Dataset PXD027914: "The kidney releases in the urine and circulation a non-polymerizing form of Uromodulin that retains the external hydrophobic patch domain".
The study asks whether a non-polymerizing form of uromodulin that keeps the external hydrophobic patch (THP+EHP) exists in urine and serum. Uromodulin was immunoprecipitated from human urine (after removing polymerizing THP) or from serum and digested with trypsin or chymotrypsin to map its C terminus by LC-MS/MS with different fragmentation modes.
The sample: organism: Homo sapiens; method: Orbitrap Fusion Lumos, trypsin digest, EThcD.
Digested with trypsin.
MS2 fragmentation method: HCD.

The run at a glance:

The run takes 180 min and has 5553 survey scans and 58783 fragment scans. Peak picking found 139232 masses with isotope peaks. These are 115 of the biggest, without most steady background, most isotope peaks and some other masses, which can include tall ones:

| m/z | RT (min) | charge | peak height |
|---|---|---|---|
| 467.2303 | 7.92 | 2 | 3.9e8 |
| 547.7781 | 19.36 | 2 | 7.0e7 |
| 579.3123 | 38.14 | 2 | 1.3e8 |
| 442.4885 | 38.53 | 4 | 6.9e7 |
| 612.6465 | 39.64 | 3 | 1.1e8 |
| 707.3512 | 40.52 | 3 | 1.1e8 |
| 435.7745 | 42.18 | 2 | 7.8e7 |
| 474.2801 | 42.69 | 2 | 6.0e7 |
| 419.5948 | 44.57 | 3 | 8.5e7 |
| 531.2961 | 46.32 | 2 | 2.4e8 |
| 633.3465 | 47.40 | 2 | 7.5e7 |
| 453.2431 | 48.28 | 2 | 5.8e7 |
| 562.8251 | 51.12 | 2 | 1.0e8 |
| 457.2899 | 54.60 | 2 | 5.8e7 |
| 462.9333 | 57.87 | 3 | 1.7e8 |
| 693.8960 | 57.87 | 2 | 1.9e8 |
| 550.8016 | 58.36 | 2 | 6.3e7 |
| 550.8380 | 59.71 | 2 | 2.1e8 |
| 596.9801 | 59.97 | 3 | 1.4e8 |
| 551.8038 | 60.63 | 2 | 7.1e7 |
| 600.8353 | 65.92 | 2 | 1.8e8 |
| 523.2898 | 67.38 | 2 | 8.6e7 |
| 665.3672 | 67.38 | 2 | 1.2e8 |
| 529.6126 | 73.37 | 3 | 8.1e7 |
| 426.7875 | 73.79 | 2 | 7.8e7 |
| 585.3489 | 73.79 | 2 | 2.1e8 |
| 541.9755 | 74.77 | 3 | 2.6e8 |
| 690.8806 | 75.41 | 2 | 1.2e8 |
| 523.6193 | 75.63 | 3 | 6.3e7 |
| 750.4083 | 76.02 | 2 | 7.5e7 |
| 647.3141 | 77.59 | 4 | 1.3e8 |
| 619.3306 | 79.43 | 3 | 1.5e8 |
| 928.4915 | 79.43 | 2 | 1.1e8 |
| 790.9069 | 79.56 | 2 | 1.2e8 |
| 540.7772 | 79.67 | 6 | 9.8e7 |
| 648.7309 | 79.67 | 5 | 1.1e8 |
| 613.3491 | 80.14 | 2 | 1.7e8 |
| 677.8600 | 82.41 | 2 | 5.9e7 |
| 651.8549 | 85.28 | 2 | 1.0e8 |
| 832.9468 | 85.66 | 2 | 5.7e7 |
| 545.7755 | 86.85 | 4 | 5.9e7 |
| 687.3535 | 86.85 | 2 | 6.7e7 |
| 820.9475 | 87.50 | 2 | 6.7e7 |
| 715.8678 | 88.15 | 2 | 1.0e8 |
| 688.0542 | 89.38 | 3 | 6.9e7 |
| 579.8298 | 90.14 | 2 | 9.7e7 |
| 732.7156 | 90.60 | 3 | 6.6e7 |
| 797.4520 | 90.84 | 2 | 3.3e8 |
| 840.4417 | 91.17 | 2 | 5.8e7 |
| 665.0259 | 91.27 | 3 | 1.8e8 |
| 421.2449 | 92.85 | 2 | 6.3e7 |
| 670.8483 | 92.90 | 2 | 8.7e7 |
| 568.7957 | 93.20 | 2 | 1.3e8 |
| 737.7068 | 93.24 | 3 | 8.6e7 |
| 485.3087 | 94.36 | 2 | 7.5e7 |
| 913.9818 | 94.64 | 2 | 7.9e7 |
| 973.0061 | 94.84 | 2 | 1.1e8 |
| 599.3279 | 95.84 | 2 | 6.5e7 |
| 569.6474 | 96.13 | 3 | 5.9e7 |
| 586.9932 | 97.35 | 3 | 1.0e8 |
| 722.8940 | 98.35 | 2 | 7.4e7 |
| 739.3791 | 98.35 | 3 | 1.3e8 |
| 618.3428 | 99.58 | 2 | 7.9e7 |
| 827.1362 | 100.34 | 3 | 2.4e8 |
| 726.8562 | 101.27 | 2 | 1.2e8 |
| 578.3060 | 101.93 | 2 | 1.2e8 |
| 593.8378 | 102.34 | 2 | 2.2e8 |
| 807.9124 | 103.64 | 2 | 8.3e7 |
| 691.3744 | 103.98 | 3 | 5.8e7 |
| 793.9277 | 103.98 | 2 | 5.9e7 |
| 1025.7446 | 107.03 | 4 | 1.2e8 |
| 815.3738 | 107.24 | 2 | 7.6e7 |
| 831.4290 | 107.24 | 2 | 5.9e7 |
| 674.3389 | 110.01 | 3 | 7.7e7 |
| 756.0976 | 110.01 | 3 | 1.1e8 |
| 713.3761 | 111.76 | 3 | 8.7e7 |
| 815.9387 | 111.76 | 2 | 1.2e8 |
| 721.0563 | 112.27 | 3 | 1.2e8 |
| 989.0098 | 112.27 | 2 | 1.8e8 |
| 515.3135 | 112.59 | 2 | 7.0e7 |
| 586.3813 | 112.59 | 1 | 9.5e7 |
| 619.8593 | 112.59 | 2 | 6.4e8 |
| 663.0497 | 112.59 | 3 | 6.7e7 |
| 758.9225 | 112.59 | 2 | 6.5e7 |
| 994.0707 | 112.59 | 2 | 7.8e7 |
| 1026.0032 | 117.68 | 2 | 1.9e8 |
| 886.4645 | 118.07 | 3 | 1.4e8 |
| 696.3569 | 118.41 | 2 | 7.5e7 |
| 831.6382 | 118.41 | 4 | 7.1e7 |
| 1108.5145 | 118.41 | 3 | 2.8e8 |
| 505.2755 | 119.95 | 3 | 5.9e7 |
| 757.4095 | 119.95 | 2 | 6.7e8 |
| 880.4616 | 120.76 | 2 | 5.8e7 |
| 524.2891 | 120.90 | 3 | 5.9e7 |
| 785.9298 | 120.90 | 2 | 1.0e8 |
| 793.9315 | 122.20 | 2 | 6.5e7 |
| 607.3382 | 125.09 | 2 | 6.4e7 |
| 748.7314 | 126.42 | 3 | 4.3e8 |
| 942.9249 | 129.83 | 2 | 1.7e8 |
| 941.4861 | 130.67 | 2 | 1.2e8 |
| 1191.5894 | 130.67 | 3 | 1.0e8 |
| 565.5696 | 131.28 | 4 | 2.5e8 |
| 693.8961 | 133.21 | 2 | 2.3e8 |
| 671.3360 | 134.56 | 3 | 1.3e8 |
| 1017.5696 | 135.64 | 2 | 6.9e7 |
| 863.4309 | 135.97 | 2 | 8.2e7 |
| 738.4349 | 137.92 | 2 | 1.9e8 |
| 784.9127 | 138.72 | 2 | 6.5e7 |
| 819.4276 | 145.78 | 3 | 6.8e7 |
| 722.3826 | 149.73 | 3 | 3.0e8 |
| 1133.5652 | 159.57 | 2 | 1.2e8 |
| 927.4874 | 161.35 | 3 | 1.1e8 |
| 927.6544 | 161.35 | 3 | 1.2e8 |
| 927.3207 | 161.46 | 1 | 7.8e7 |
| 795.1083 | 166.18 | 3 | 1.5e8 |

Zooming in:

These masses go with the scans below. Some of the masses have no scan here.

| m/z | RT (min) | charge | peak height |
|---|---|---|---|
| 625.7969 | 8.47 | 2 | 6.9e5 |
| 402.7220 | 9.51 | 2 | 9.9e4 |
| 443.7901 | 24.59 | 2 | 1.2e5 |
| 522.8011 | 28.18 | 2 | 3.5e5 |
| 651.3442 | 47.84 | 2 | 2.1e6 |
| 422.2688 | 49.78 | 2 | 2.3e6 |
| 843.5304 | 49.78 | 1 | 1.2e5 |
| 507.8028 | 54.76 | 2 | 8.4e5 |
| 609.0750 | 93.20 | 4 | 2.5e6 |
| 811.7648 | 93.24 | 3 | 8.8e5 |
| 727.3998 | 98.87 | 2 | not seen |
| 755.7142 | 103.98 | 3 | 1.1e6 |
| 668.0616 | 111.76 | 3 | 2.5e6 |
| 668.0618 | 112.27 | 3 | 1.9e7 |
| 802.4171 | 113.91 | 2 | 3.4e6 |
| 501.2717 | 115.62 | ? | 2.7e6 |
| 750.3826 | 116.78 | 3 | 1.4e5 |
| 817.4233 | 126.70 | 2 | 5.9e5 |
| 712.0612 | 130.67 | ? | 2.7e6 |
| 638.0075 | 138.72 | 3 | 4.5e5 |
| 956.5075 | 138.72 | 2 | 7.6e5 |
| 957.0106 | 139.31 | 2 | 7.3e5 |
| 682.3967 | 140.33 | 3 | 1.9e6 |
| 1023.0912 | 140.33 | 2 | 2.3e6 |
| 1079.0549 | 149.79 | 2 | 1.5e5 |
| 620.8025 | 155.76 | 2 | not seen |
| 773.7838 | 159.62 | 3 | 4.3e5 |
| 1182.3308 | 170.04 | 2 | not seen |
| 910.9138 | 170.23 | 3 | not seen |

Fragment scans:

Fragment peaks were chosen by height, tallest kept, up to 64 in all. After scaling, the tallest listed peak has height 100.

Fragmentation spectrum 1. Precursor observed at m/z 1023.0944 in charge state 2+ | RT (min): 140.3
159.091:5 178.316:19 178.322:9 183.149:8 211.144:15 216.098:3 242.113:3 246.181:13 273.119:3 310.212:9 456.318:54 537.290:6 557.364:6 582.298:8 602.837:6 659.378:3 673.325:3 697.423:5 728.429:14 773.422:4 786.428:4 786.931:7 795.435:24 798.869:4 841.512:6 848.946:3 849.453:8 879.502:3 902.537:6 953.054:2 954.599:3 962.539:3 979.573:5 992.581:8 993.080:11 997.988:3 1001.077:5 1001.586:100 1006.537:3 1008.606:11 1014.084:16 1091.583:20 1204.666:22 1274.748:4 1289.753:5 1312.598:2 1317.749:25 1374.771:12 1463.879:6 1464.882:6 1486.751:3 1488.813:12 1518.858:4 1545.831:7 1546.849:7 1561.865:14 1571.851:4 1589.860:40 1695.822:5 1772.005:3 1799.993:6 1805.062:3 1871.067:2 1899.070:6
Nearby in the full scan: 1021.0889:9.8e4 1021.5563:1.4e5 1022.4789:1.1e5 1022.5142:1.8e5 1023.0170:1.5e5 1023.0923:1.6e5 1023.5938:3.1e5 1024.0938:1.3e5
Matched peaks: [(246.181, "y2 +VK"), (456.318, "y4 +PL"), (557.364, "y5 +T"), (728.429, "y7 +GN"), (841.512, "y8 +I"), (954.599, "y9 +L"), (1463.879, "y14"), (902.537, "y17++ +PSR"), (953.054, "y18++ +T"), (242.113, "b2 +(carb)-PT"), (582.298, "b5 +PSR"), (849.453, "b8 +PAV"), (962.539, "b9 +L"), (1091.583, "b10 +E"), (1204.666, "b11 +L"), (602.837, "b11++"), (1317.749, "b12 +I"), (659.378, "b12++"), (1374.771, "b13 +G"), (1488.813, "b14 +N"), (1589.860, "b15 +T"), (795.435, "b15++"), (1799.993, "b17 +PL"), (1899.070, "b18 +V"), (537.290, "b10-H2O++"), (1571.851, "b15-H2O"), (786.428, "b15-H2O++"), (1289.753, "a12"), (1561.865, "a15"), (1772.005, "a17"), (1871.067, "a18"), (1014.084, "prec-H2O++"), (183.149, "internal-PL-CO"), (211.144, "internal-PL"), (216.098, "internal-NT"), (273.119, "internal-GNT"), (310.212, "internal-PLV"), (786.931, "b15-H2O++ 13C"), (1464.882, "y14 13C")]
Leading candidate: (carb)-PTPSRPAVLELIGNTPLVK
Conf.: likely

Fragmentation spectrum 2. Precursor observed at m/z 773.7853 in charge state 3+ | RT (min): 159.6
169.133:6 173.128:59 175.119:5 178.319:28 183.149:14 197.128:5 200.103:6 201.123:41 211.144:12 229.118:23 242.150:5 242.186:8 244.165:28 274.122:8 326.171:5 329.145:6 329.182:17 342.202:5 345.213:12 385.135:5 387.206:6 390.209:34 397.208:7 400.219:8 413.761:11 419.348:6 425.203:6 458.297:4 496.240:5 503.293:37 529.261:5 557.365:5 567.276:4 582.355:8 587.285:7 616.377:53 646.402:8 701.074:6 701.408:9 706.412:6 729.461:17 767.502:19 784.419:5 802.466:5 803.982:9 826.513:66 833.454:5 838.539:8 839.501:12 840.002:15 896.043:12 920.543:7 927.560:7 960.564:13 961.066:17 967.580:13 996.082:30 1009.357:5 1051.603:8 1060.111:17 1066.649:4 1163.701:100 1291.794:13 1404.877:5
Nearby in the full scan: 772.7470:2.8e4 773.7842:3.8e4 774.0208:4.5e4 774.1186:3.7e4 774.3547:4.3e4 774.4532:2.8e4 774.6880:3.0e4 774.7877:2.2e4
Matched peaks: [(244.165, "y2 +PK"), (345.213, "y3 +T"), (458.297, "y4 +I"), (557.365, "y5 +V"), (767.502, "y7 +PL"), (838.539, "y8 +A"), (967.580, "y9 +E"), (1066.649, "y10 +V"), (1163.701, "y11 +P"), (582.355, "y11++"), (1291.794, "y12 +K"), (646.402, "y12++"), (1404.877, "y13 +L"), (803.982, "y15++ +AM"), (839.501, "y16++ +A"), (896.043, "y17++ +L"), (960.564, "y18++ +E"), (996.082, "y19++ +A"), (1060.111, "y20++ +Q"), (201.123, "b2 +SL"), (329.182, "b3 +Q"), (400.219, "b4 +A"), (529.261, "b5 +E"), (784.419, "b8 +LAA"), (1051.603, "y20-NH3++"), (173.128, "a2"), (169.133, "internal-PV-CO"), (183.149, "internal-PL-CO"), (197.128, "internal-PV"), (200.103, "internal-QA"), (211.144, "internal-PL"), (229.118, "internal-VE"), (242.150, "internal-LQ"), (242.186, "internal-LK"), (274.122, "internal-AAM"), (326.171, "internal-PVE"), (329.145, "internal-QAE"), (387.206, "internal-LAAM"), (397.208, "internal-PVEA"), (840.002, "y16++ 13C"), (961.066, "y18++ 13C")]
Leading candidate: SLQAELAAMLKPVEAPLVITPK
Conf.: near certain

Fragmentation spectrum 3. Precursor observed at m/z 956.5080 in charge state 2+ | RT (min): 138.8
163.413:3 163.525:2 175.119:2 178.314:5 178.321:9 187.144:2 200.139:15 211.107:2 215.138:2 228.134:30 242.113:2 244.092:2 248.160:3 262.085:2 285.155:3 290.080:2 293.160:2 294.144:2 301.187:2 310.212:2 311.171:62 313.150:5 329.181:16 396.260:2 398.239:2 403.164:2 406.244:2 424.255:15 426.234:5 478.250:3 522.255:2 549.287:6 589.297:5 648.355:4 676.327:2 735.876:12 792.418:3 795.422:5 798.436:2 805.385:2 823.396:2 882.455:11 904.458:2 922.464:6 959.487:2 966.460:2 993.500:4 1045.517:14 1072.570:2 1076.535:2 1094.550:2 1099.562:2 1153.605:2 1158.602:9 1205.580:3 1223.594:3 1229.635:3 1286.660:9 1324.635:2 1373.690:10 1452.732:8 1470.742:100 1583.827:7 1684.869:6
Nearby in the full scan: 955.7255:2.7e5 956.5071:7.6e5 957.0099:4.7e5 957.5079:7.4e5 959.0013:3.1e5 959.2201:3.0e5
Matched peaks: [(248.160, "y2 +TK"), (478.250, "y4 +TE"), (549.287, "y5 +A"), (648.355, "y6 +V"), (795.422, "y7 +F"), (882.455, "y8 +S"), (1045.517, "y9 +Y"), (1158.602, "y10 +L"), (1229.635, "y11 +A"), (1286.660, "y12 +G"), (1373.690, "y13 +S"), (1470.742, "y14 +P"), (735.876, "y14++"), (1583.827, "y15 +L"), (792.418, "y15++"), (1684.869, "y16 +T"), (228.134, "b2 +NL"), (329.181, "b3 +T"), (1452.732, "y14-H2O"), (211.107, "b2-NH3"), (311.171, "b3-H2O"), (424.255, "b4-H2O"), (200.139, "a2"), (301.187, "a3"), (187.144, "internal-LT-CO"), (215.138, "internal-LT"), (242.113, "internal-PSG"), (313.150, "internal-PSGA"), (426.234, "internal-PSGAL"), (589.297, "internal-PSGALY")]
Leading candidate: NLTLPSGALYSFVATETK
Conf.: near certain

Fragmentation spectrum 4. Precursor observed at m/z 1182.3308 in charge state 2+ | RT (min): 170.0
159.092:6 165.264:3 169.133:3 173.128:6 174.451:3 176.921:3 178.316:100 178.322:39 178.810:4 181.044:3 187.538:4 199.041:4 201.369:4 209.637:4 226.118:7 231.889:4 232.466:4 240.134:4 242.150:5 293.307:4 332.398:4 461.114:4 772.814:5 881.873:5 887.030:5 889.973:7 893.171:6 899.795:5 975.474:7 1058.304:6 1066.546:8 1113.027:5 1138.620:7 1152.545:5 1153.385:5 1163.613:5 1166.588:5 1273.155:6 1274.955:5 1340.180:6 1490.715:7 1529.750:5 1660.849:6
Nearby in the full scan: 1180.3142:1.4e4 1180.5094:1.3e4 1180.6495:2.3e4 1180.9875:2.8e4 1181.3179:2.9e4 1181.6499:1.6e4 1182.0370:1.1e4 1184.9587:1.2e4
Matched peaks: none made
Leading candidate: not identified

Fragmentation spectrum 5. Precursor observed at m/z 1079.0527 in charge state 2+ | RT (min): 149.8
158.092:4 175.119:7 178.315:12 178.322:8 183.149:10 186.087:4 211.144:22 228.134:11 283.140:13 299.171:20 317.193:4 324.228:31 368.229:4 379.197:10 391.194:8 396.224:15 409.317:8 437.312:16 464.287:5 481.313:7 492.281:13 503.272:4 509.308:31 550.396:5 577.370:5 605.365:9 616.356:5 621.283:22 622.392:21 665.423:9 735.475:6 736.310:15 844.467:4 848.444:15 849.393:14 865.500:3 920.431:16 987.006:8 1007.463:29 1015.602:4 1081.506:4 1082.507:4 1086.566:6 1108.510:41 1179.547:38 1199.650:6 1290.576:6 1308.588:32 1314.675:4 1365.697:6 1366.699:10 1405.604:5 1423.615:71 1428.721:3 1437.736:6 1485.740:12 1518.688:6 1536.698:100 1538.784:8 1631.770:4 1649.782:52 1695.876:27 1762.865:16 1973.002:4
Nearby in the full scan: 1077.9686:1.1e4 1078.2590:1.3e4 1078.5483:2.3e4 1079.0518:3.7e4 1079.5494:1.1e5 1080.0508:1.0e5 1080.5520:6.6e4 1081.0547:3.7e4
Matched peaks: [(175.119, "y1 +R"), (317.193, "y3 +AA"), (503.272, "y4 +W"), (616.356, "y5 +L"), (844.467, "y7 +LD"), (1086.566, "y9 +NQ"), (1199.650, "y10 +L"), (1314.675, "y11 +D"), (1428.721, "y12 +N"), (1485.740, "y13 +G"), (1695.876, "y15 +PL"), (848.444, "y15++"), (228.134, "b2 +LN"), (299.171, "b3 +A"), (158.092, "y1-NH3")]
Leading candidate: LNAYPLGNDLNQLDLWAAR
Conf.: very likely

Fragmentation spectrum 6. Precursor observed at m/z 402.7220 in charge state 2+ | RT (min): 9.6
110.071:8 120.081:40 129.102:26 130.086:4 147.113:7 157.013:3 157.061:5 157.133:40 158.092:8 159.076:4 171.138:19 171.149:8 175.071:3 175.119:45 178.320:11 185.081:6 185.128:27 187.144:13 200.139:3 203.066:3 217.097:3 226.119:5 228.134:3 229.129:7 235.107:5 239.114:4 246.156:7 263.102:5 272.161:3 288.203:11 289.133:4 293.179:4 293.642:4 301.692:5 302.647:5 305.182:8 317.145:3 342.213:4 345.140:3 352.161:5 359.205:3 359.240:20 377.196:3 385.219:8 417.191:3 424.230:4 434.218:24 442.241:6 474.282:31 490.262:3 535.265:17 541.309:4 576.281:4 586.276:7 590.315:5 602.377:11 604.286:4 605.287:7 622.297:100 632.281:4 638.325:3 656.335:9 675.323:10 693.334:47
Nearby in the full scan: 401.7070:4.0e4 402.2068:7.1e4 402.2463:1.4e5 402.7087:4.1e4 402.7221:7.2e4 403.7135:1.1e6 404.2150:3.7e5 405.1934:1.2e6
Matched peaks: none made
Leading candidate: no peptide assigned

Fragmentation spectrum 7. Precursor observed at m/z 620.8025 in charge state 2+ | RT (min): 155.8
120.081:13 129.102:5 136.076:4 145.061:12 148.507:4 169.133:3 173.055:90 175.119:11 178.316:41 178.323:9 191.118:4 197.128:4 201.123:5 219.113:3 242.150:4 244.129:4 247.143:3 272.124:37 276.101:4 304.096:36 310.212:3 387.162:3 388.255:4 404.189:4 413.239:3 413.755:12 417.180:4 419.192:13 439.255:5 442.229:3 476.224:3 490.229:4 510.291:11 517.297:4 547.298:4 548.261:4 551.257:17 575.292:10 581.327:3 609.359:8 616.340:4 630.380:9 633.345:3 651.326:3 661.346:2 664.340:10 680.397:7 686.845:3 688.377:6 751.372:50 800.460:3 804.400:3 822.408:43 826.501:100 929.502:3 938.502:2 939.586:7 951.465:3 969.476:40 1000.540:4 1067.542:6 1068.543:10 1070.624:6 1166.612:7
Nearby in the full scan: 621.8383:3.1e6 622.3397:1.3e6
Matched peaks: [(175.119, "y1 +R"), (404.189, "y3 +ND"), (551.257, "y4 +F"), (664.340, "y5 +L"), (751.372, "y6 +S"), (822.408, "y7 +A"), (969.476, "y8 +F"), (1068.543, "y9 +V"), (173.055, "b1 +(carb)-E"), (272.124, "b2 +V"), (419.192, "b3 +F"), (490.229, "b4 +A"), (387.162, "y3-NH3"), (804.400, "y7-H2O"), (145.061, "a1"), (244.129, "a2"), (191.118, "internal-FA-CO"), (201.123, "internal-SL"), (219.113, "internal-FA"), (247.143, "internal-VF"), (120.081, "Imm-F")]
Leading candidate: (carb)-EVFASLFNDR
Conf.: very likely

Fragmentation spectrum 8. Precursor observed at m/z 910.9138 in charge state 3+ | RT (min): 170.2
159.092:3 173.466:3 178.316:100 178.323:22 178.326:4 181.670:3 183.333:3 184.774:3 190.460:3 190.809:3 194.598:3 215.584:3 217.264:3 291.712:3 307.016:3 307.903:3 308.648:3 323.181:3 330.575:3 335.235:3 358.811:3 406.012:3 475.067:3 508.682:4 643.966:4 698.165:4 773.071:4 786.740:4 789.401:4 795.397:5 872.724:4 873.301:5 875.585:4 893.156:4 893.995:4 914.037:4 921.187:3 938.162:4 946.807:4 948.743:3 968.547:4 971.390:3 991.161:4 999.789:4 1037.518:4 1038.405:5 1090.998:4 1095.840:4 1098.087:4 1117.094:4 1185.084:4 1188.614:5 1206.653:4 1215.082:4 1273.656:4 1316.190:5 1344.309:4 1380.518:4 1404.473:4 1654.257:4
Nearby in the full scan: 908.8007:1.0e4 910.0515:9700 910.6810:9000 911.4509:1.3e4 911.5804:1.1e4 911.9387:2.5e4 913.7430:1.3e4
Matched peaks: none made
Leading candidate: unknown

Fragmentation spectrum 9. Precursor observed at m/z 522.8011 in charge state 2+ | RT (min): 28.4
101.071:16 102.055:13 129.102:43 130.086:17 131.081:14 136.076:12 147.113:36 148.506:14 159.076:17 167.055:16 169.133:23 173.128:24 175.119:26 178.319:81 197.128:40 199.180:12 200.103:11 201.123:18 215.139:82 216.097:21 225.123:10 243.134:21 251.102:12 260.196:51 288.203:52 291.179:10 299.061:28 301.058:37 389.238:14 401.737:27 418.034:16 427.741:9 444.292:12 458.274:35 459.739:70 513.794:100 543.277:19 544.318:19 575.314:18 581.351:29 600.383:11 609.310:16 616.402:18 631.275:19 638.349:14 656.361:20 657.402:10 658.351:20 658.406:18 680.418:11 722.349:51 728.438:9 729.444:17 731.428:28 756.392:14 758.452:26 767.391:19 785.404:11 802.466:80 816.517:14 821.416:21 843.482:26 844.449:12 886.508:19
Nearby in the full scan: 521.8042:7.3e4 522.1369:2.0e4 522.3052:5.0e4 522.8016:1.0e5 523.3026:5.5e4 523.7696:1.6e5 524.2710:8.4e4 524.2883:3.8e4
Matched peaks: [(147.113, "y1 +K"), (260.196, "y2 +L"), (389.238, "y3 +E"), (616.402, "y5 +KV"), (731.428, "y6 +D"), (802.466, "y7 +A"), (401.737, "y7++"), (458.274, "y8++ +L"), (243.134, "b2 +EL"), (656.361, "b6"), (785.404, "b7 +E"), (129.102, "y1-H2O"), (130.086, "y1-NH3"), (225.123, "b2-H2O"), (638.349, "b6-H2O"), (767.391, "b7-H2O"), (102.055, "a1"), (215.139, "a2"), (513.794, "prec-H2O++")]
Leading candidate: ELADKVELK
Conf.: near certain

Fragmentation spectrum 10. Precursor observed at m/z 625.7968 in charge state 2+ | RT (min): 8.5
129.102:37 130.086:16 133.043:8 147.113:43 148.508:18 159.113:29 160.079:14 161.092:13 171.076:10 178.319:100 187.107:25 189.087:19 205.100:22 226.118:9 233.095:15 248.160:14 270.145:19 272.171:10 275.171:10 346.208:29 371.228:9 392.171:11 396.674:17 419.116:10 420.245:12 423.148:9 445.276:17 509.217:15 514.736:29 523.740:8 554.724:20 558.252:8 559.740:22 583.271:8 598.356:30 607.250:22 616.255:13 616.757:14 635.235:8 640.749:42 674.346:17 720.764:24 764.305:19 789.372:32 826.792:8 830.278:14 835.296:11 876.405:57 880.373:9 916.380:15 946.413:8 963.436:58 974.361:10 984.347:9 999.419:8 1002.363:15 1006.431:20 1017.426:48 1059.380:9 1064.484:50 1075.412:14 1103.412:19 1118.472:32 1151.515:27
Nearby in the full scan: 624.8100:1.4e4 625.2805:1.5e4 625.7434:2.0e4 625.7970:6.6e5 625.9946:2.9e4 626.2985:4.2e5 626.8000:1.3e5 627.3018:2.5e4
Matched peaks: [(147.113, "y1 +K"), (275.171, "y2 +Q"), (346.208, "y3 +A"), (445.276, "y4 +V"), (674.346, "y6 +ND"), (789.372, "y7 +D"), (876.405, "y8 +S"), (963.436, "y9 +S"), (1064.484, "y10 +T"), (1151.515, "y11 +S"), (187.107, "b2 +VS"), (129.102, "y1-H2O"), (130.086, "y1-NH3"), (946.413, "y9-NH3"), (523.740, "y10-H2O++"), (270.145, "b3-H2O"), (159.113, "a2")]
Leading candidate: VSTSSDNDVAQK
Conf.: near certain

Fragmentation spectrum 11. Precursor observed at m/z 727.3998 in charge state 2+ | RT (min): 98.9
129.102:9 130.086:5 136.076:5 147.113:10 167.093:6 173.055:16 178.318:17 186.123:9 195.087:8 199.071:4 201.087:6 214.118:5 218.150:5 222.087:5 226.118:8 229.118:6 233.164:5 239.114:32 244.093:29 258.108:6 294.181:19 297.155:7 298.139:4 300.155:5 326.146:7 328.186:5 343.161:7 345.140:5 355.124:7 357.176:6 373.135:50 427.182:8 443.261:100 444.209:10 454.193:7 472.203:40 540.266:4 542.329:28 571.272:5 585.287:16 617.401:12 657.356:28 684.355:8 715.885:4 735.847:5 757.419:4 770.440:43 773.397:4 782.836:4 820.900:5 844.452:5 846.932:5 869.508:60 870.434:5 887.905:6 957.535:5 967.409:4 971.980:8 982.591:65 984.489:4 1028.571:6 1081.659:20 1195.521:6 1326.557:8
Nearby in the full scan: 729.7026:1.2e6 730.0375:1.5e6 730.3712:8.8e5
Matched peaks: [(147.113, "y1 +K"), (218.150, "y2 +A"), (443.261, "y4 +PQ"), (542.329, "y5 +V"), (657.356, "y6 +D"), (770.440, "y7 +L"), (982.591, "y9 +VL"), (173.055, "b2 +DG"), (244.093, "b3 +A"), (472.203, "b5 +DI"), (571.272, "b6 +V"), (684.355, "b7 +L"), (129.102, "y1-H2O"), (130.086, "y1-NH3"), (454.193, "b5-H2O"), (444.209, "a5"), (226.118, "internal-PQ"), (229.118, "internal-DI"), (297.155, "internal-PQA"), (300.155, "internal-ADI"), (328.186, "internal-DIV"), (357.176, "internal-GADI")]
Leading candidate: DGADIVLLDVPQAK
Conf.: likely

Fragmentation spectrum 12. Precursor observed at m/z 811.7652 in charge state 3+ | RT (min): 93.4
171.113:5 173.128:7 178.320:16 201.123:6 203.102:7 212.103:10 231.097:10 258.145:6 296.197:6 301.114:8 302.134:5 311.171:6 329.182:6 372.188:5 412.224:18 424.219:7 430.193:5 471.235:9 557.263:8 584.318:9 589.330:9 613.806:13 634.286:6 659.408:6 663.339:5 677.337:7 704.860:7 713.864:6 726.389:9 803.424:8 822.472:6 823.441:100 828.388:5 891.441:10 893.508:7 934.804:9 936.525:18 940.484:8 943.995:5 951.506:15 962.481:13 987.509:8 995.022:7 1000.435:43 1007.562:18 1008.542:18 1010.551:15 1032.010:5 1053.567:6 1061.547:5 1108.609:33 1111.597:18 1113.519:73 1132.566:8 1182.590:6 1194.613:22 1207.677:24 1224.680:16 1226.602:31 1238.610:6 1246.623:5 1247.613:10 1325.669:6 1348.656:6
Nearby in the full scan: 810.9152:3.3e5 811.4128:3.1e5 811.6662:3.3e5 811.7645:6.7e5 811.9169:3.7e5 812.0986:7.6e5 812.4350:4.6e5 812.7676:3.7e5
Matched peaks: [(589.330, "y6"), (726.389, "y7 +H"), (823.441, "y8 +P"), (412.224, "y8++"), (936.525, "y9 +L"), (1007.562, "y10 +A"), (1108.609, "y11 +T"), (1207.677, "y12 +V"), (171.113, "b2 +AV"), (471.235, "b4 +YH"), (584.318, "b5 +I"), (828.388, "b7 +ED"), (1000.435, "b9 +GD"), (1113.519, "b10 +I"), (557.263, "b10++"), (1226.602, "b11 +I"), (613.806, "b11++"), (1325.669, "b12 +V"), (663.339, "b12++"), (713.864, "b13++ +T"), (201.123, "y2-NH3"), (258.145, "y3-NH3"), (704.860, "b13-H2O++"), (372.188, "internal-QVSG")]
Leading candidate: AVYHIEDGDIIVTALPHQVSGAK
Conf.: near certain

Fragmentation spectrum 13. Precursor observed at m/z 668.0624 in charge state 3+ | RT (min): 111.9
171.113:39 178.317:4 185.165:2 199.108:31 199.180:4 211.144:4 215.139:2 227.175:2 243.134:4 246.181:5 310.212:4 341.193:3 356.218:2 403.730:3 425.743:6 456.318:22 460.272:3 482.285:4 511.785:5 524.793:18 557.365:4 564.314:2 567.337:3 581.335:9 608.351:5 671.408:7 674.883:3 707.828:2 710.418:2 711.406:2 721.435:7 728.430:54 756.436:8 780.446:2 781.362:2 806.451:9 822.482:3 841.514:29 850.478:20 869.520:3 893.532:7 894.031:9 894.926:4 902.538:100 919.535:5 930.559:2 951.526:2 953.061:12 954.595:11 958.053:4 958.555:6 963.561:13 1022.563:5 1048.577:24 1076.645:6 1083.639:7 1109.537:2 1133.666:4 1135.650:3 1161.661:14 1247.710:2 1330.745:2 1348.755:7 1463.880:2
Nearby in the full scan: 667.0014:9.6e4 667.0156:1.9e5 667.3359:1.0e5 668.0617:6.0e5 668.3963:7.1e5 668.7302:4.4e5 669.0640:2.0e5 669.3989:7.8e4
Matched peaks: [(246.181, "y2 +VK"), (456.318, "y4 +PL"), (557.365, "y5 +T"), (671.408, "y6 +N"), (728.430, "y7 +G"), (841.514, "y8 +I"), (954.595, "y9 +L"), (1083.639, "y10 +E"), (1463.880, "y14"), (902.538, "y17++ +PSR"), (953.061, "y18++ +T"), (199.108, "b2 +PT"), (806.451, "b8"), (403.730, "b8++"), (919.535, "b9 +L"), (460.272, "b9++"), (1048.577, "b10 +E"), (524.793, "b10++"), (1161.661, "b11 +L"), (581.335, "b11++"), (710.418, "y7-H2O"), (711.406, "y7-NH3"), (893.532, "y17-H2O++"), (894.031, "y17-NH3++"), (171.113, "a2"), (1133.666, "a11"), (199.180, "internal-LI-CO"), (211.144, "internal-PL"), (215.139, "internal-LE-CO"), (227.175, "internal-LI"), (243.134, "internal-LE"), (310.212, "internal-PLV"), (341.193, "internal-PSR"), (356.218, "internal-LEL"), (608.351, "internal-PSRPAV")]
Leading candidate: PTPSRPAVLELIGNTPLVK
Conf.: near certain

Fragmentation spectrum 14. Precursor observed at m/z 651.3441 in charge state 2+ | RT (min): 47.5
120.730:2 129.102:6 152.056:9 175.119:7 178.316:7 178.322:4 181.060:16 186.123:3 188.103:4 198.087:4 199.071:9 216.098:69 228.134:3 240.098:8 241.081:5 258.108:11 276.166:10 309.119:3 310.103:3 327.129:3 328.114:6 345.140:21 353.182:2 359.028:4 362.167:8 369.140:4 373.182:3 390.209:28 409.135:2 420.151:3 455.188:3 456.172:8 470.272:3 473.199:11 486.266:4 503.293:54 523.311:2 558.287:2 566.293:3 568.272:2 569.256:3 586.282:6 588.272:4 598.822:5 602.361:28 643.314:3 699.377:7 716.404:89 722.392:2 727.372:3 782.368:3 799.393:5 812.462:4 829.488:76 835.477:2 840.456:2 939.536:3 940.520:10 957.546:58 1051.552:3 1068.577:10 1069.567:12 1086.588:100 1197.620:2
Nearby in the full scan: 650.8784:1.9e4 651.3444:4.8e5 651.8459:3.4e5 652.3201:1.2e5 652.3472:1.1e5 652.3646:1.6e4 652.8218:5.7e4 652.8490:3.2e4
Matched peaks: [(175.119, "y1 +R"), (276.166, "y2 +T"), (390.209, "y3 +N"), (503.293, "y4 +L"), (602.361, "y5 +V"), (716.404, "y6 +N"), (829.488, "y7 +L"), (957.546, "y8 +Q"), (1086.588, "y9 +E"), (216.098, "b2 +SQ"), (345.140, "b3 +E"), (473.199, "b4 +Q"), (586.282, "b5 +L"), (799.393, "b7 +NV"), (373.182, "y3-NH3"), (486.266, "y4-NH3"), (699.377, "y6-NH3"), (812.462, "y7-NH3"), (939.536, "y8-H2O"), (940.520, "y8-NH3"), (470.272, "y8-H2O++"), (1068.577, "y9-H2O"), (1069.567, "y9-NH3"), (1197.620, "y10-NH3"), (598.822, "y10-H2O++"), (198.087, "b2-H2O"), (199.071, "b2-NH3"), (327.129, "b3-H2O"), (328.114, "b3-NH3"), (455.188, "b4-H2O"), (456.172, "b4-NH3"), (568.272, "b5-H2O"), (569.256, "b5-NH3"), (782.368, "b7-NH3"), (188.103, "a2"), (558.287, "a5"), (228.134, "internal-LN"), (240.098, "internal-QE-H2O"), (258.108, "internal-QE")]
Leading candidate: SQEQLNVLNTR
Conf.: near certain

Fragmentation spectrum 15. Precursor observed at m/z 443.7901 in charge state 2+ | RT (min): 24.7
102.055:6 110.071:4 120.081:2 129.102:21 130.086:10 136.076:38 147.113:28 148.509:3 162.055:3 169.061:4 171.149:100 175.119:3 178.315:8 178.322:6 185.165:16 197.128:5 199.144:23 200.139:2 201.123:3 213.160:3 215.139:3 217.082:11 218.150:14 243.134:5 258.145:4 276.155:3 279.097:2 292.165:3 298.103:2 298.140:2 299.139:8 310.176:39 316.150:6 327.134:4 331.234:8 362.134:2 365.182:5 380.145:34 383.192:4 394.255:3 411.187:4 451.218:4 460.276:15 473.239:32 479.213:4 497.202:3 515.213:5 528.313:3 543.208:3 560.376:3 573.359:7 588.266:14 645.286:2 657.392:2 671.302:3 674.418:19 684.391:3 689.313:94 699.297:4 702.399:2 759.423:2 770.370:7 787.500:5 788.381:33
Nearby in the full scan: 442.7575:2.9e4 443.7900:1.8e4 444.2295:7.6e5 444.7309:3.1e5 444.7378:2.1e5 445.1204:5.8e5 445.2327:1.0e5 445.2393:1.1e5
Matched peaks: none made
Leading candidate: no confident match
Part of the spectrum fits: EGEIEIAK (2+), giving y1 147.113, y2 218.150, y3 331.234, y4 460.276, y5 573.359, y6 702.399, y7 759.423

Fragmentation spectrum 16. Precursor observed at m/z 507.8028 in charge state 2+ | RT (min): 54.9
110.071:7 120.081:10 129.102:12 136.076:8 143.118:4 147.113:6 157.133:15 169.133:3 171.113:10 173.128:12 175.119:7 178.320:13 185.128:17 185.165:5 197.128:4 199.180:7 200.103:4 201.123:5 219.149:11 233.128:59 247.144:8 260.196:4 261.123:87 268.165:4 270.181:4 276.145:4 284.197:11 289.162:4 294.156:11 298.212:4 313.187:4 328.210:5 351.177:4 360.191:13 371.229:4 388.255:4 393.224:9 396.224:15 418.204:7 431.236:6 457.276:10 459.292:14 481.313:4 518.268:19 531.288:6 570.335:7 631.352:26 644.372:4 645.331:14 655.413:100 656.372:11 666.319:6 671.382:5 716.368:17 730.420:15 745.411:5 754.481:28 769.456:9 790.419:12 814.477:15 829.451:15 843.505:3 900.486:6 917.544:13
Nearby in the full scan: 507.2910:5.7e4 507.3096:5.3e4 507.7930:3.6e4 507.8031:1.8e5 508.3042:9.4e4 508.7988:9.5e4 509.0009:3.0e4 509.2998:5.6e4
Matched peaks: [(147.113, "y1 +K"), (260.196, "y2 +L"), (388.255, "y3 +Q"), (459.292, "y4 +A"), (655.413, "y6 +PV"), (328.210, "y6++"), (754.481, "y7 +V"), (917.544, "y8 +Y"), (261.123, "b2 +PY"), (360.191, "b3 +V"), (129.102, "y1-H2O"), (371.229, "y3-NH3"), (233.128, "a2"), (143.118, "internal-VA-CO"), (169.133, "internal-VP-CO"), (171.113, "internal-VA"), (197.128, "internal-VP"), (200.103, "internal-AQ"), (268.165, "internal-PVA"), (313.187, "internal-AQL"), (396.224, "internal-PVAQ"), (136.076, "Imm-Y")]
Leading candidate: PYVPVAQLK
Conf.: near certain

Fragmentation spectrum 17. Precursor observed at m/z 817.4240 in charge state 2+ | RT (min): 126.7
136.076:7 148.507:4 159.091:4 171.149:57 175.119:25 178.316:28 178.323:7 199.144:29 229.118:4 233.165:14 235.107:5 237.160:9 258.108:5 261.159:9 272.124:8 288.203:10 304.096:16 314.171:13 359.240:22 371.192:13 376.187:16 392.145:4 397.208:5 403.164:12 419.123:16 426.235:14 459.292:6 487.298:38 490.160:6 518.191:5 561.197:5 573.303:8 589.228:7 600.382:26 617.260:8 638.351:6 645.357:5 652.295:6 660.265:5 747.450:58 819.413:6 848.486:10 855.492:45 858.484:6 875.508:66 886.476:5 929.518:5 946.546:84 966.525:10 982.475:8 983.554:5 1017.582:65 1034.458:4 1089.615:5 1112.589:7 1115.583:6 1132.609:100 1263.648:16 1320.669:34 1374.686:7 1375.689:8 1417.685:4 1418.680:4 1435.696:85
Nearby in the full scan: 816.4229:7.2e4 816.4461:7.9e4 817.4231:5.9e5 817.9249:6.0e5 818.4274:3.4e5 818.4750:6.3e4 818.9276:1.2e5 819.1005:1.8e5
Matched peaks: [(175.119, "y1 +R"), (288.203, "y2 +I"), (359.240, "y3 +A"), (487.298, "y4 +Q"), (600.382, "y5 +I"), (747.450, "y6 +F"), (875.508, "y7 +Q"), (946.546, "y8 +A"), (1017.582, "y9 +A"), (1132.609, "y10 +D"), (1263.648, "y11 +M"), (1320.669, "y12 +G"), (1435.696, "y13 +D"), (199.144, "b2 +VV"), (314.171, "b3 +D"), (371.192, "b4 +G"), (617.260, "b6 +MD"), (1034.458, "b10"), (858.484, "y7-NH3"), (929.518, "y8-NH3"), (1115.583, "y10-NH3"), (1417.685, "y13-H2O"), (1418.680, "y13-NH3"), (171.149, "a2"), (233.165, "internal-FI-CO"), (258.108, "internal-DAA"), (261.159, "internal-FI"), (272.124, "internal-VDG"), (304.096, "internal-DGM"), (403.164, "internal-VDGM"), (419.123, "internal-DGMD")]
Leading candidate: VVDGMDAAQFIQAIR
Conf.: likely
Could also be: VVDGMDAAQFIQALR, long shot
Leucine and isoleucine cannot be told apart here.

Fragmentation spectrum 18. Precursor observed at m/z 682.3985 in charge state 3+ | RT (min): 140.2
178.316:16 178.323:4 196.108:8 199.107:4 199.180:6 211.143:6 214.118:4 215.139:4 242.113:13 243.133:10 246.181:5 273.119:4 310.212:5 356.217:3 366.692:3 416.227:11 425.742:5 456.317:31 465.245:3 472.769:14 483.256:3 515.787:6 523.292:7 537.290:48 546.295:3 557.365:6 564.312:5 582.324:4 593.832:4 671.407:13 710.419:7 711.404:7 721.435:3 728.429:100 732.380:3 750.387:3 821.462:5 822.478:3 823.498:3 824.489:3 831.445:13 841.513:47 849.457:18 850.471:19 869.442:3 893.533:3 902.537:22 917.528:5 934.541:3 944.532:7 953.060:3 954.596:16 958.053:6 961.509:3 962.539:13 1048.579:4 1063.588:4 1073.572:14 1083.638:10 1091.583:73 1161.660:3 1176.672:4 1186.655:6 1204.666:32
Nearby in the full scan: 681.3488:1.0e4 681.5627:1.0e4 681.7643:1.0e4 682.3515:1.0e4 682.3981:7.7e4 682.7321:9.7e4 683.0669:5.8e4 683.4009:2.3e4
Compared with scan 13, the neutral mass is about 43.01 Da heavier. Recurring here: that scan's y5, y6, y7, y8, y9, y10, y17++ and y18++. Moved by the same mass, divided by the ion's charge: scan 13's b2 to 242.113, b8 to 849.457, b9 to 962.539, b10 to 1091.583, b10++ to 546.295.
Matched peaks: [(246.181, "y2 +VK"), (456.317, "y4 +PL"), (557.365, "y5 +T"), (671.407, "y6 +N"), (728.429, "y7 +G"), (841.513, "y8 +I"), (954.596, "y9 +L"), (1083.638, "y10 +E"), (902.537, "y17++"), (953.060, "y18++ +T"), (242.113, "b2 +(carb)-PT"), (750.387, "b7"), (849.457, "b8 +V"), (962.539, "b9 +L"), (1091.583, "b10 +E"), (546.295, "b10++"), (1204.666, "b11 +L"), (710.419, "y7-H2O"), (711.404, "y7-NH3"), (823.498, "y8-H2O"), (824.489, "y8-NH3"), (893.533, "y17-H2O++"), (732.380, "b7-H2O"), (366.692, "b7-H2O++"), (831.445, "b8-H2O"), (416.227, "b8-H2O++"), (944.532, "b9-H2O"), (472.769, "b9-H2O++"), (1073.572, "b10-H2O"), (537.290, "b10-H2O++"), (1186.655, "b11-H2O"), (593.832, "b11-H2O++"), (214.118, "a2"), (821.462, "a8"), (934.541, "a9"), (1063.588, "a10"), (1176.672, "a11"), (199.107, "internal-TP"), (211.143, "internal-PL"), (215.139, "internal-LE-CO"), (243.133, "internal-LE"), (273.119, "internal-GNT"), (310.212, "internal-PLV"), (356.217, "internal-LEL")]
Leading candidate: (carb)-PTPSRPAVLELIGNTPLVK
Conf.: very likely

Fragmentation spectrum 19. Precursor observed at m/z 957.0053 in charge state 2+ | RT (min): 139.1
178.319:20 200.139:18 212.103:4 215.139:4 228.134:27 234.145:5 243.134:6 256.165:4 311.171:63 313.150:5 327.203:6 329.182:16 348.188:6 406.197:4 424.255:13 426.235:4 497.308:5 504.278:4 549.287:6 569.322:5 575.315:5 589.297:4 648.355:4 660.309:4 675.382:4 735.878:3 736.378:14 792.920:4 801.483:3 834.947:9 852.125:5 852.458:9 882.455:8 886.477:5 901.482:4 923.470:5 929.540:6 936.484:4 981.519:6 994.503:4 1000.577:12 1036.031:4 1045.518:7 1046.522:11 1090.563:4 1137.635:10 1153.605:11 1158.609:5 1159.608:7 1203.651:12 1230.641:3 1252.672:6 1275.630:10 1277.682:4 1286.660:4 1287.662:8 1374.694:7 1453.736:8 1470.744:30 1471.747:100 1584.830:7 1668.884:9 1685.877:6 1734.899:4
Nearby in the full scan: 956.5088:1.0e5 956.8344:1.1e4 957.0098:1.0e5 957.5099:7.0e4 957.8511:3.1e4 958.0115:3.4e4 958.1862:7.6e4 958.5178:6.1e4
Matched peaks: [(549.287, "y5"), (648.355, "y6 +V"), (882.455, "y8 +SF"), (1045.518, "y9 +Y"), (1158.609, "y10 +L"), (1470.744, "y14"), (735.878, "y14++"), (228.134, "b2 +NL"), (329.182, "b3 +T"), (311.171, "b3-H2O"), (424.255, "b4-H2O"), (200.139, "a2"), (212.103, "internal-PGG"), (313.150, "internal-PGGT"), (426.235, "internal-PGGTL"), (589.297, "internal-PGGTLY"), (736.378, "y14++ 13C"), (1046.522, "y9 13C"), (1159.608, "y10 13C"), (1471.747, "y14 13C")]
Leading candidate: NLTLPGGTLYSFVATETK as its M+1 isotope
Conf.: toss-up
Could also be: NLTLPSGALYSFVATETK as its M+1 isotope, long shot
More than one sequence is compatible with the scan.

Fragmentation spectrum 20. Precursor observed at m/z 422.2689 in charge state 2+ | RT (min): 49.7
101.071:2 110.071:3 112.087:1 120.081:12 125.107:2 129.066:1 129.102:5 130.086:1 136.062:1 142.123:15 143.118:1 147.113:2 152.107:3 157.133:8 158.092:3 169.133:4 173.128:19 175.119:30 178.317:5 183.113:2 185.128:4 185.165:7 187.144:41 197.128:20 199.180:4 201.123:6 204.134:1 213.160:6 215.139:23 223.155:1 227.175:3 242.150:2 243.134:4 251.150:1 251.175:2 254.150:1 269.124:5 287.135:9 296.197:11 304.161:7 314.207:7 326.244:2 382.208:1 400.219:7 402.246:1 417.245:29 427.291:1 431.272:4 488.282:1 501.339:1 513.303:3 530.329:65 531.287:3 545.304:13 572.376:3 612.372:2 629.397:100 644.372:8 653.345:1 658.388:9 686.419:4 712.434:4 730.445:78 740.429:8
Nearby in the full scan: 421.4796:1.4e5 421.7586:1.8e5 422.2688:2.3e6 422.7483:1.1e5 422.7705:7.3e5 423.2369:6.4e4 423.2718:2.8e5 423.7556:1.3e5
Matched peaks: [(175.119, "y1 +R"), (304.161, "y2 +E"), (417.245, "y3 +I"), (530.329, "y4 +L"), (629.397, "y5 +V"), (730.445, "y6 +T"), (215.139, "b2 +IT"), (314.207, "b3 +V"), (427.291, "b4 +L"), (158.092, "y1-NH3"), (287.135, "y2-NH3"), (400.219, "y3-NH3"), (513.303, "y4-NH3"), (612.372, "y5-NH3"), (712.434, "y6-H2O"), (197.128, "b2-H2O"), (296.197, "b3-H2O"), (187.144, "a2"), (173.128, "internal-TV-CO"), (183.113, "internal-TV-H2O"), (185.165, "internal-VL-CO"), (199.180, "internal-LI-CO"), (201.123, "internal-TV"), (213.160, "internal-VL"), (227.175, "internal-LI"), (243.134, "internal-IE"), (326.244, "internal-VLI"), (112.087, "Imm-R-NH3")]
Leading candidate: ITVLIER
Conf.: very likely
Could also be: LTVLLER, long shot; LTVILER, long shot
Leucine and isoleucine cannot be told apart here.

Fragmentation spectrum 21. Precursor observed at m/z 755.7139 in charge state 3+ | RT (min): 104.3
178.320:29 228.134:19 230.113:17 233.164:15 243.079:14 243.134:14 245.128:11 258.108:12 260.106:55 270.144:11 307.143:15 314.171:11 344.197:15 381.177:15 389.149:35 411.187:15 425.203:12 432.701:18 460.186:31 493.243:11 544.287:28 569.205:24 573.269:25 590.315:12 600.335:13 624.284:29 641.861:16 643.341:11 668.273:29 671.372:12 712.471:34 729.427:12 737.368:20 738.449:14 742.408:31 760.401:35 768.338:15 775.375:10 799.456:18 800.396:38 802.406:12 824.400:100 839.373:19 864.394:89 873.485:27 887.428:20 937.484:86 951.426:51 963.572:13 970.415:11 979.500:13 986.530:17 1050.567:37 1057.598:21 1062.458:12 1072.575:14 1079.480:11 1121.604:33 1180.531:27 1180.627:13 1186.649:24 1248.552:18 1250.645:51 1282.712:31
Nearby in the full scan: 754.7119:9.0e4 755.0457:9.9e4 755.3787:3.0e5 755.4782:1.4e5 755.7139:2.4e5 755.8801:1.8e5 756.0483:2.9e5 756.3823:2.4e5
Matched peaks: [(307.143, "y2 +C(cam)K"), (569.205, "y4 +M(ox)D"), (668.273, "y5 +V"), (864.394, "y7 +PV"), (432.701, "y7++"), (951.426, "y8 +S"), (1079.480, "y9 +Q"), (1180.531, "y10 +T"), (600.335, "b6"), (671.372, "b7 +A"), (742.408, "b8 +A"), (986.530, "b10 +PF"), (1186.649, "b12 +VT"), (800.396, "y7-CH4SO"), (887.428, "y8-CH4SO"), (1062.458, "y9-NH3"), (824.400, "y15-H2O++"), (270.144, "b3-H2O"), (344.197, "internal-PFV")]
Leading candidate: VSTAQIAAPFVTQSPVVM(ox)DC(cam)K
Conf.: near certain

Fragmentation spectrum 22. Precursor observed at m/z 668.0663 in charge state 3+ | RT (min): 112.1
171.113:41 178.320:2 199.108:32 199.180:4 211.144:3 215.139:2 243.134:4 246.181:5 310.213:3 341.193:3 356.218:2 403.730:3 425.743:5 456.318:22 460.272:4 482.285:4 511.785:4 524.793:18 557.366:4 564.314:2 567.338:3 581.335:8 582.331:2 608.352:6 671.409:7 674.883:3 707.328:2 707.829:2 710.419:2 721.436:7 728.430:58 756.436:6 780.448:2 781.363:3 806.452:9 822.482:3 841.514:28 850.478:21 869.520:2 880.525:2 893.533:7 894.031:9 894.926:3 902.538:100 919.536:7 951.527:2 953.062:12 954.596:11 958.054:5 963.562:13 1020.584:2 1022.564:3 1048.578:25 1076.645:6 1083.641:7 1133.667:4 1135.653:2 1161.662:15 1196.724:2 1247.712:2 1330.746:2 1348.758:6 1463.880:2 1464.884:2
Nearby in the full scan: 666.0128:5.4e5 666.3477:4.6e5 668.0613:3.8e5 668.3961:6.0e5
The same precursor as scan 13 and at about the same time. The peaks in common include that scan's y6, y7, y8, y9, y10, y14, y17++ and y18++.
Matched peaks: [(246.181, "y2 +VK"), (456.318, "y4 +PL"), (557.366, "y5 +T"), (671.409, "y6 +N"), (728.430, "y7 +G"), (841.514, "y8 +I"), (954.596, "y9 +L"), (1083.641, "y10 +E"), (1196.724, "y11 +L"), (1463.880, "y14 +PAV"), (902.538, "y17++ +PSR"), (953.062, "y18++ +T"), (199.108, "b2 +PT"), (806.452, "b8"), (403.730, "b8++"), (919.536, "b9 +L"), (460.272, "b9++"), (1048.578, "b10 +E"), (524.793, "b10++"), (1161.662, "b11 +L"), (581.335, "b11++"), (710.419, "y7-H2O"), (893.533, "y17-H2O++"), (894.031, "y17-NH3++"), (171.113, "a2"), (1020.584, "a10"), (1133.667, "a11"), (211.144, "internal-PL"), (215.139, "internal-LE-CO"), (243.134, "internal-LE"), (310.213, "internal-PLV"), (341.193, "internal-PSR"), (356.218, "internal-LEL"), (608.352, "internal-PSRPAV"), (1464.884, "y14 13C")]
Leading candidate: PTPSRPAVLELIGNTPLVK
Conf.: very likely

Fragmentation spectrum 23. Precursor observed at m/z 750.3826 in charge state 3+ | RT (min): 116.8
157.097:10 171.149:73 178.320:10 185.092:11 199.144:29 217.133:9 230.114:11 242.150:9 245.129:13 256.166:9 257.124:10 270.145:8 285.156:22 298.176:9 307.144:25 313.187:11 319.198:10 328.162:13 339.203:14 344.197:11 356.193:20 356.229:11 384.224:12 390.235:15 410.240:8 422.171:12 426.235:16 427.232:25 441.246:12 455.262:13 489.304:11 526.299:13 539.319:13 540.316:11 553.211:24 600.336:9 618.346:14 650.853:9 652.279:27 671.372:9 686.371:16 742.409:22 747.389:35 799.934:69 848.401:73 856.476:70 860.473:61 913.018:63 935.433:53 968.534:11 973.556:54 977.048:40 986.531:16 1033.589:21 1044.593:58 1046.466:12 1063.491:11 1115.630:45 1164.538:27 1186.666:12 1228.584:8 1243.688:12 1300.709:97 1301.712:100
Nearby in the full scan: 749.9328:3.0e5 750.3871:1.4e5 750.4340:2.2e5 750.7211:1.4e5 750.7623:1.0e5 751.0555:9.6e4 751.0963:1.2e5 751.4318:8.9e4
Compared with scan 21, this peptide measures about 15.99 Da lighter. The peaks in common include scan 21's b6, b7, b8, b10 and y2. Moved by the same mass: scan 21's y4 to 553.211, y5 to 652.279, y7 to 848.401, y8 to 935.433, y9 to 1063.491.
Matched peaks: [(307.144, "y2 +C(cam)K"), (422.171, "y3 +D"), (553.211, "y4 +M"), (652.279, "y5 +V"), (848.401, "y7 +PV"), (935.433, "y8 +S"), (1063.491, "y9 +Q"), (1164.538, "y10 +T"), (600.336, "b6"), (671.372, "b7 +A"), (742.409, "b8 +A"), (986.531, "b10 +PF"), (1046.466, "y9-NH3"), (270.145, "b3-H2O"), (256.166, "internal-IAA"), (313.187, "internal-AQI"), (344.197, "internal-PFV"), (384.224, "internal-AQIA")]
Leading candidate: VSTAQIAAPFVTQSPVVMDC(cam)K
Conf.: near certain

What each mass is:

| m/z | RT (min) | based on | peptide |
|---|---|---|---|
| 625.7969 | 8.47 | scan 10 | VSTSSDNDVAQK |
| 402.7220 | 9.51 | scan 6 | unlabelled |
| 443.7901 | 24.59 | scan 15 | unlabelled |
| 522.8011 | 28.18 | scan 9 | ELADKVELK |
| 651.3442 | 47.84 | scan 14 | SQEQLNVLNTR |
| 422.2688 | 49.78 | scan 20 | ITVLIER |
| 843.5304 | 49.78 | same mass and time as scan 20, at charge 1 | ITVLIER |
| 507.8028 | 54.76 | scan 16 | PYVPVAQLK |
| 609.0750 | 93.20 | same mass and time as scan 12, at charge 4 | AVYHIEDGDIIVTALPHQVSGAK |
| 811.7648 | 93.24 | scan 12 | AVYHIEDGDIIVTALPHQVSGAK |
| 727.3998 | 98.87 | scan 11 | DGADIVLLDVPQAK (uncertain) |
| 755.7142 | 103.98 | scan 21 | VSTAQIAAPFVTQSPVVM(ox)DC(cam)K |
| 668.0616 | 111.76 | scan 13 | PTPSRPAVLELIGNTPLVK |
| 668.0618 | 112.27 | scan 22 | PTPSRPAVLELIGNTPLVK |
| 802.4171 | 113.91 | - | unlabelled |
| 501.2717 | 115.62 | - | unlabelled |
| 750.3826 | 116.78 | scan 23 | VSTAQIAAPFVTQSPVVMDC(cam)K |
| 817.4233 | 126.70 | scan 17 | VVDGMDAAQFIQAIR (I or L uncertain) |
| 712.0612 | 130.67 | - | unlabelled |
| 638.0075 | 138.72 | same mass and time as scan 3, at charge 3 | NLTLPSGALYSFVATETK |
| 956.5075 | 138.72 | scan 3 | NLTLPSGALYSFVATETK |
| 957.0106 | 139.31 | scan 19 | NLTLPGGTLYSFVATETK as its M+1 isotope (uncertain) |
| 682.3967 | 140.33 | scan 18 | (carb)-PTPSRPAVLELIGNTPLVK |
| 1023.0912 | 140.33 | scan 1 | (carb)-PTPSRPAVLELIGNTPLVK (uncertain) |
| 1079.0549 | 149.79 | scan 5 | LNAYPLGNDLNQLDLWAAR |
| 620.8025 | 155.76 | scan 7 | (carb)-EVFASLFNDR |
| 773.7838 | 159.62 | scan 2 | SLQAELAAMLKPVEAPLVITPK |
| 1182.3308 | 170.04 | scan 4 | unlabelled |
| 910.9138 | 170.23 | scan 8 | unlabelled |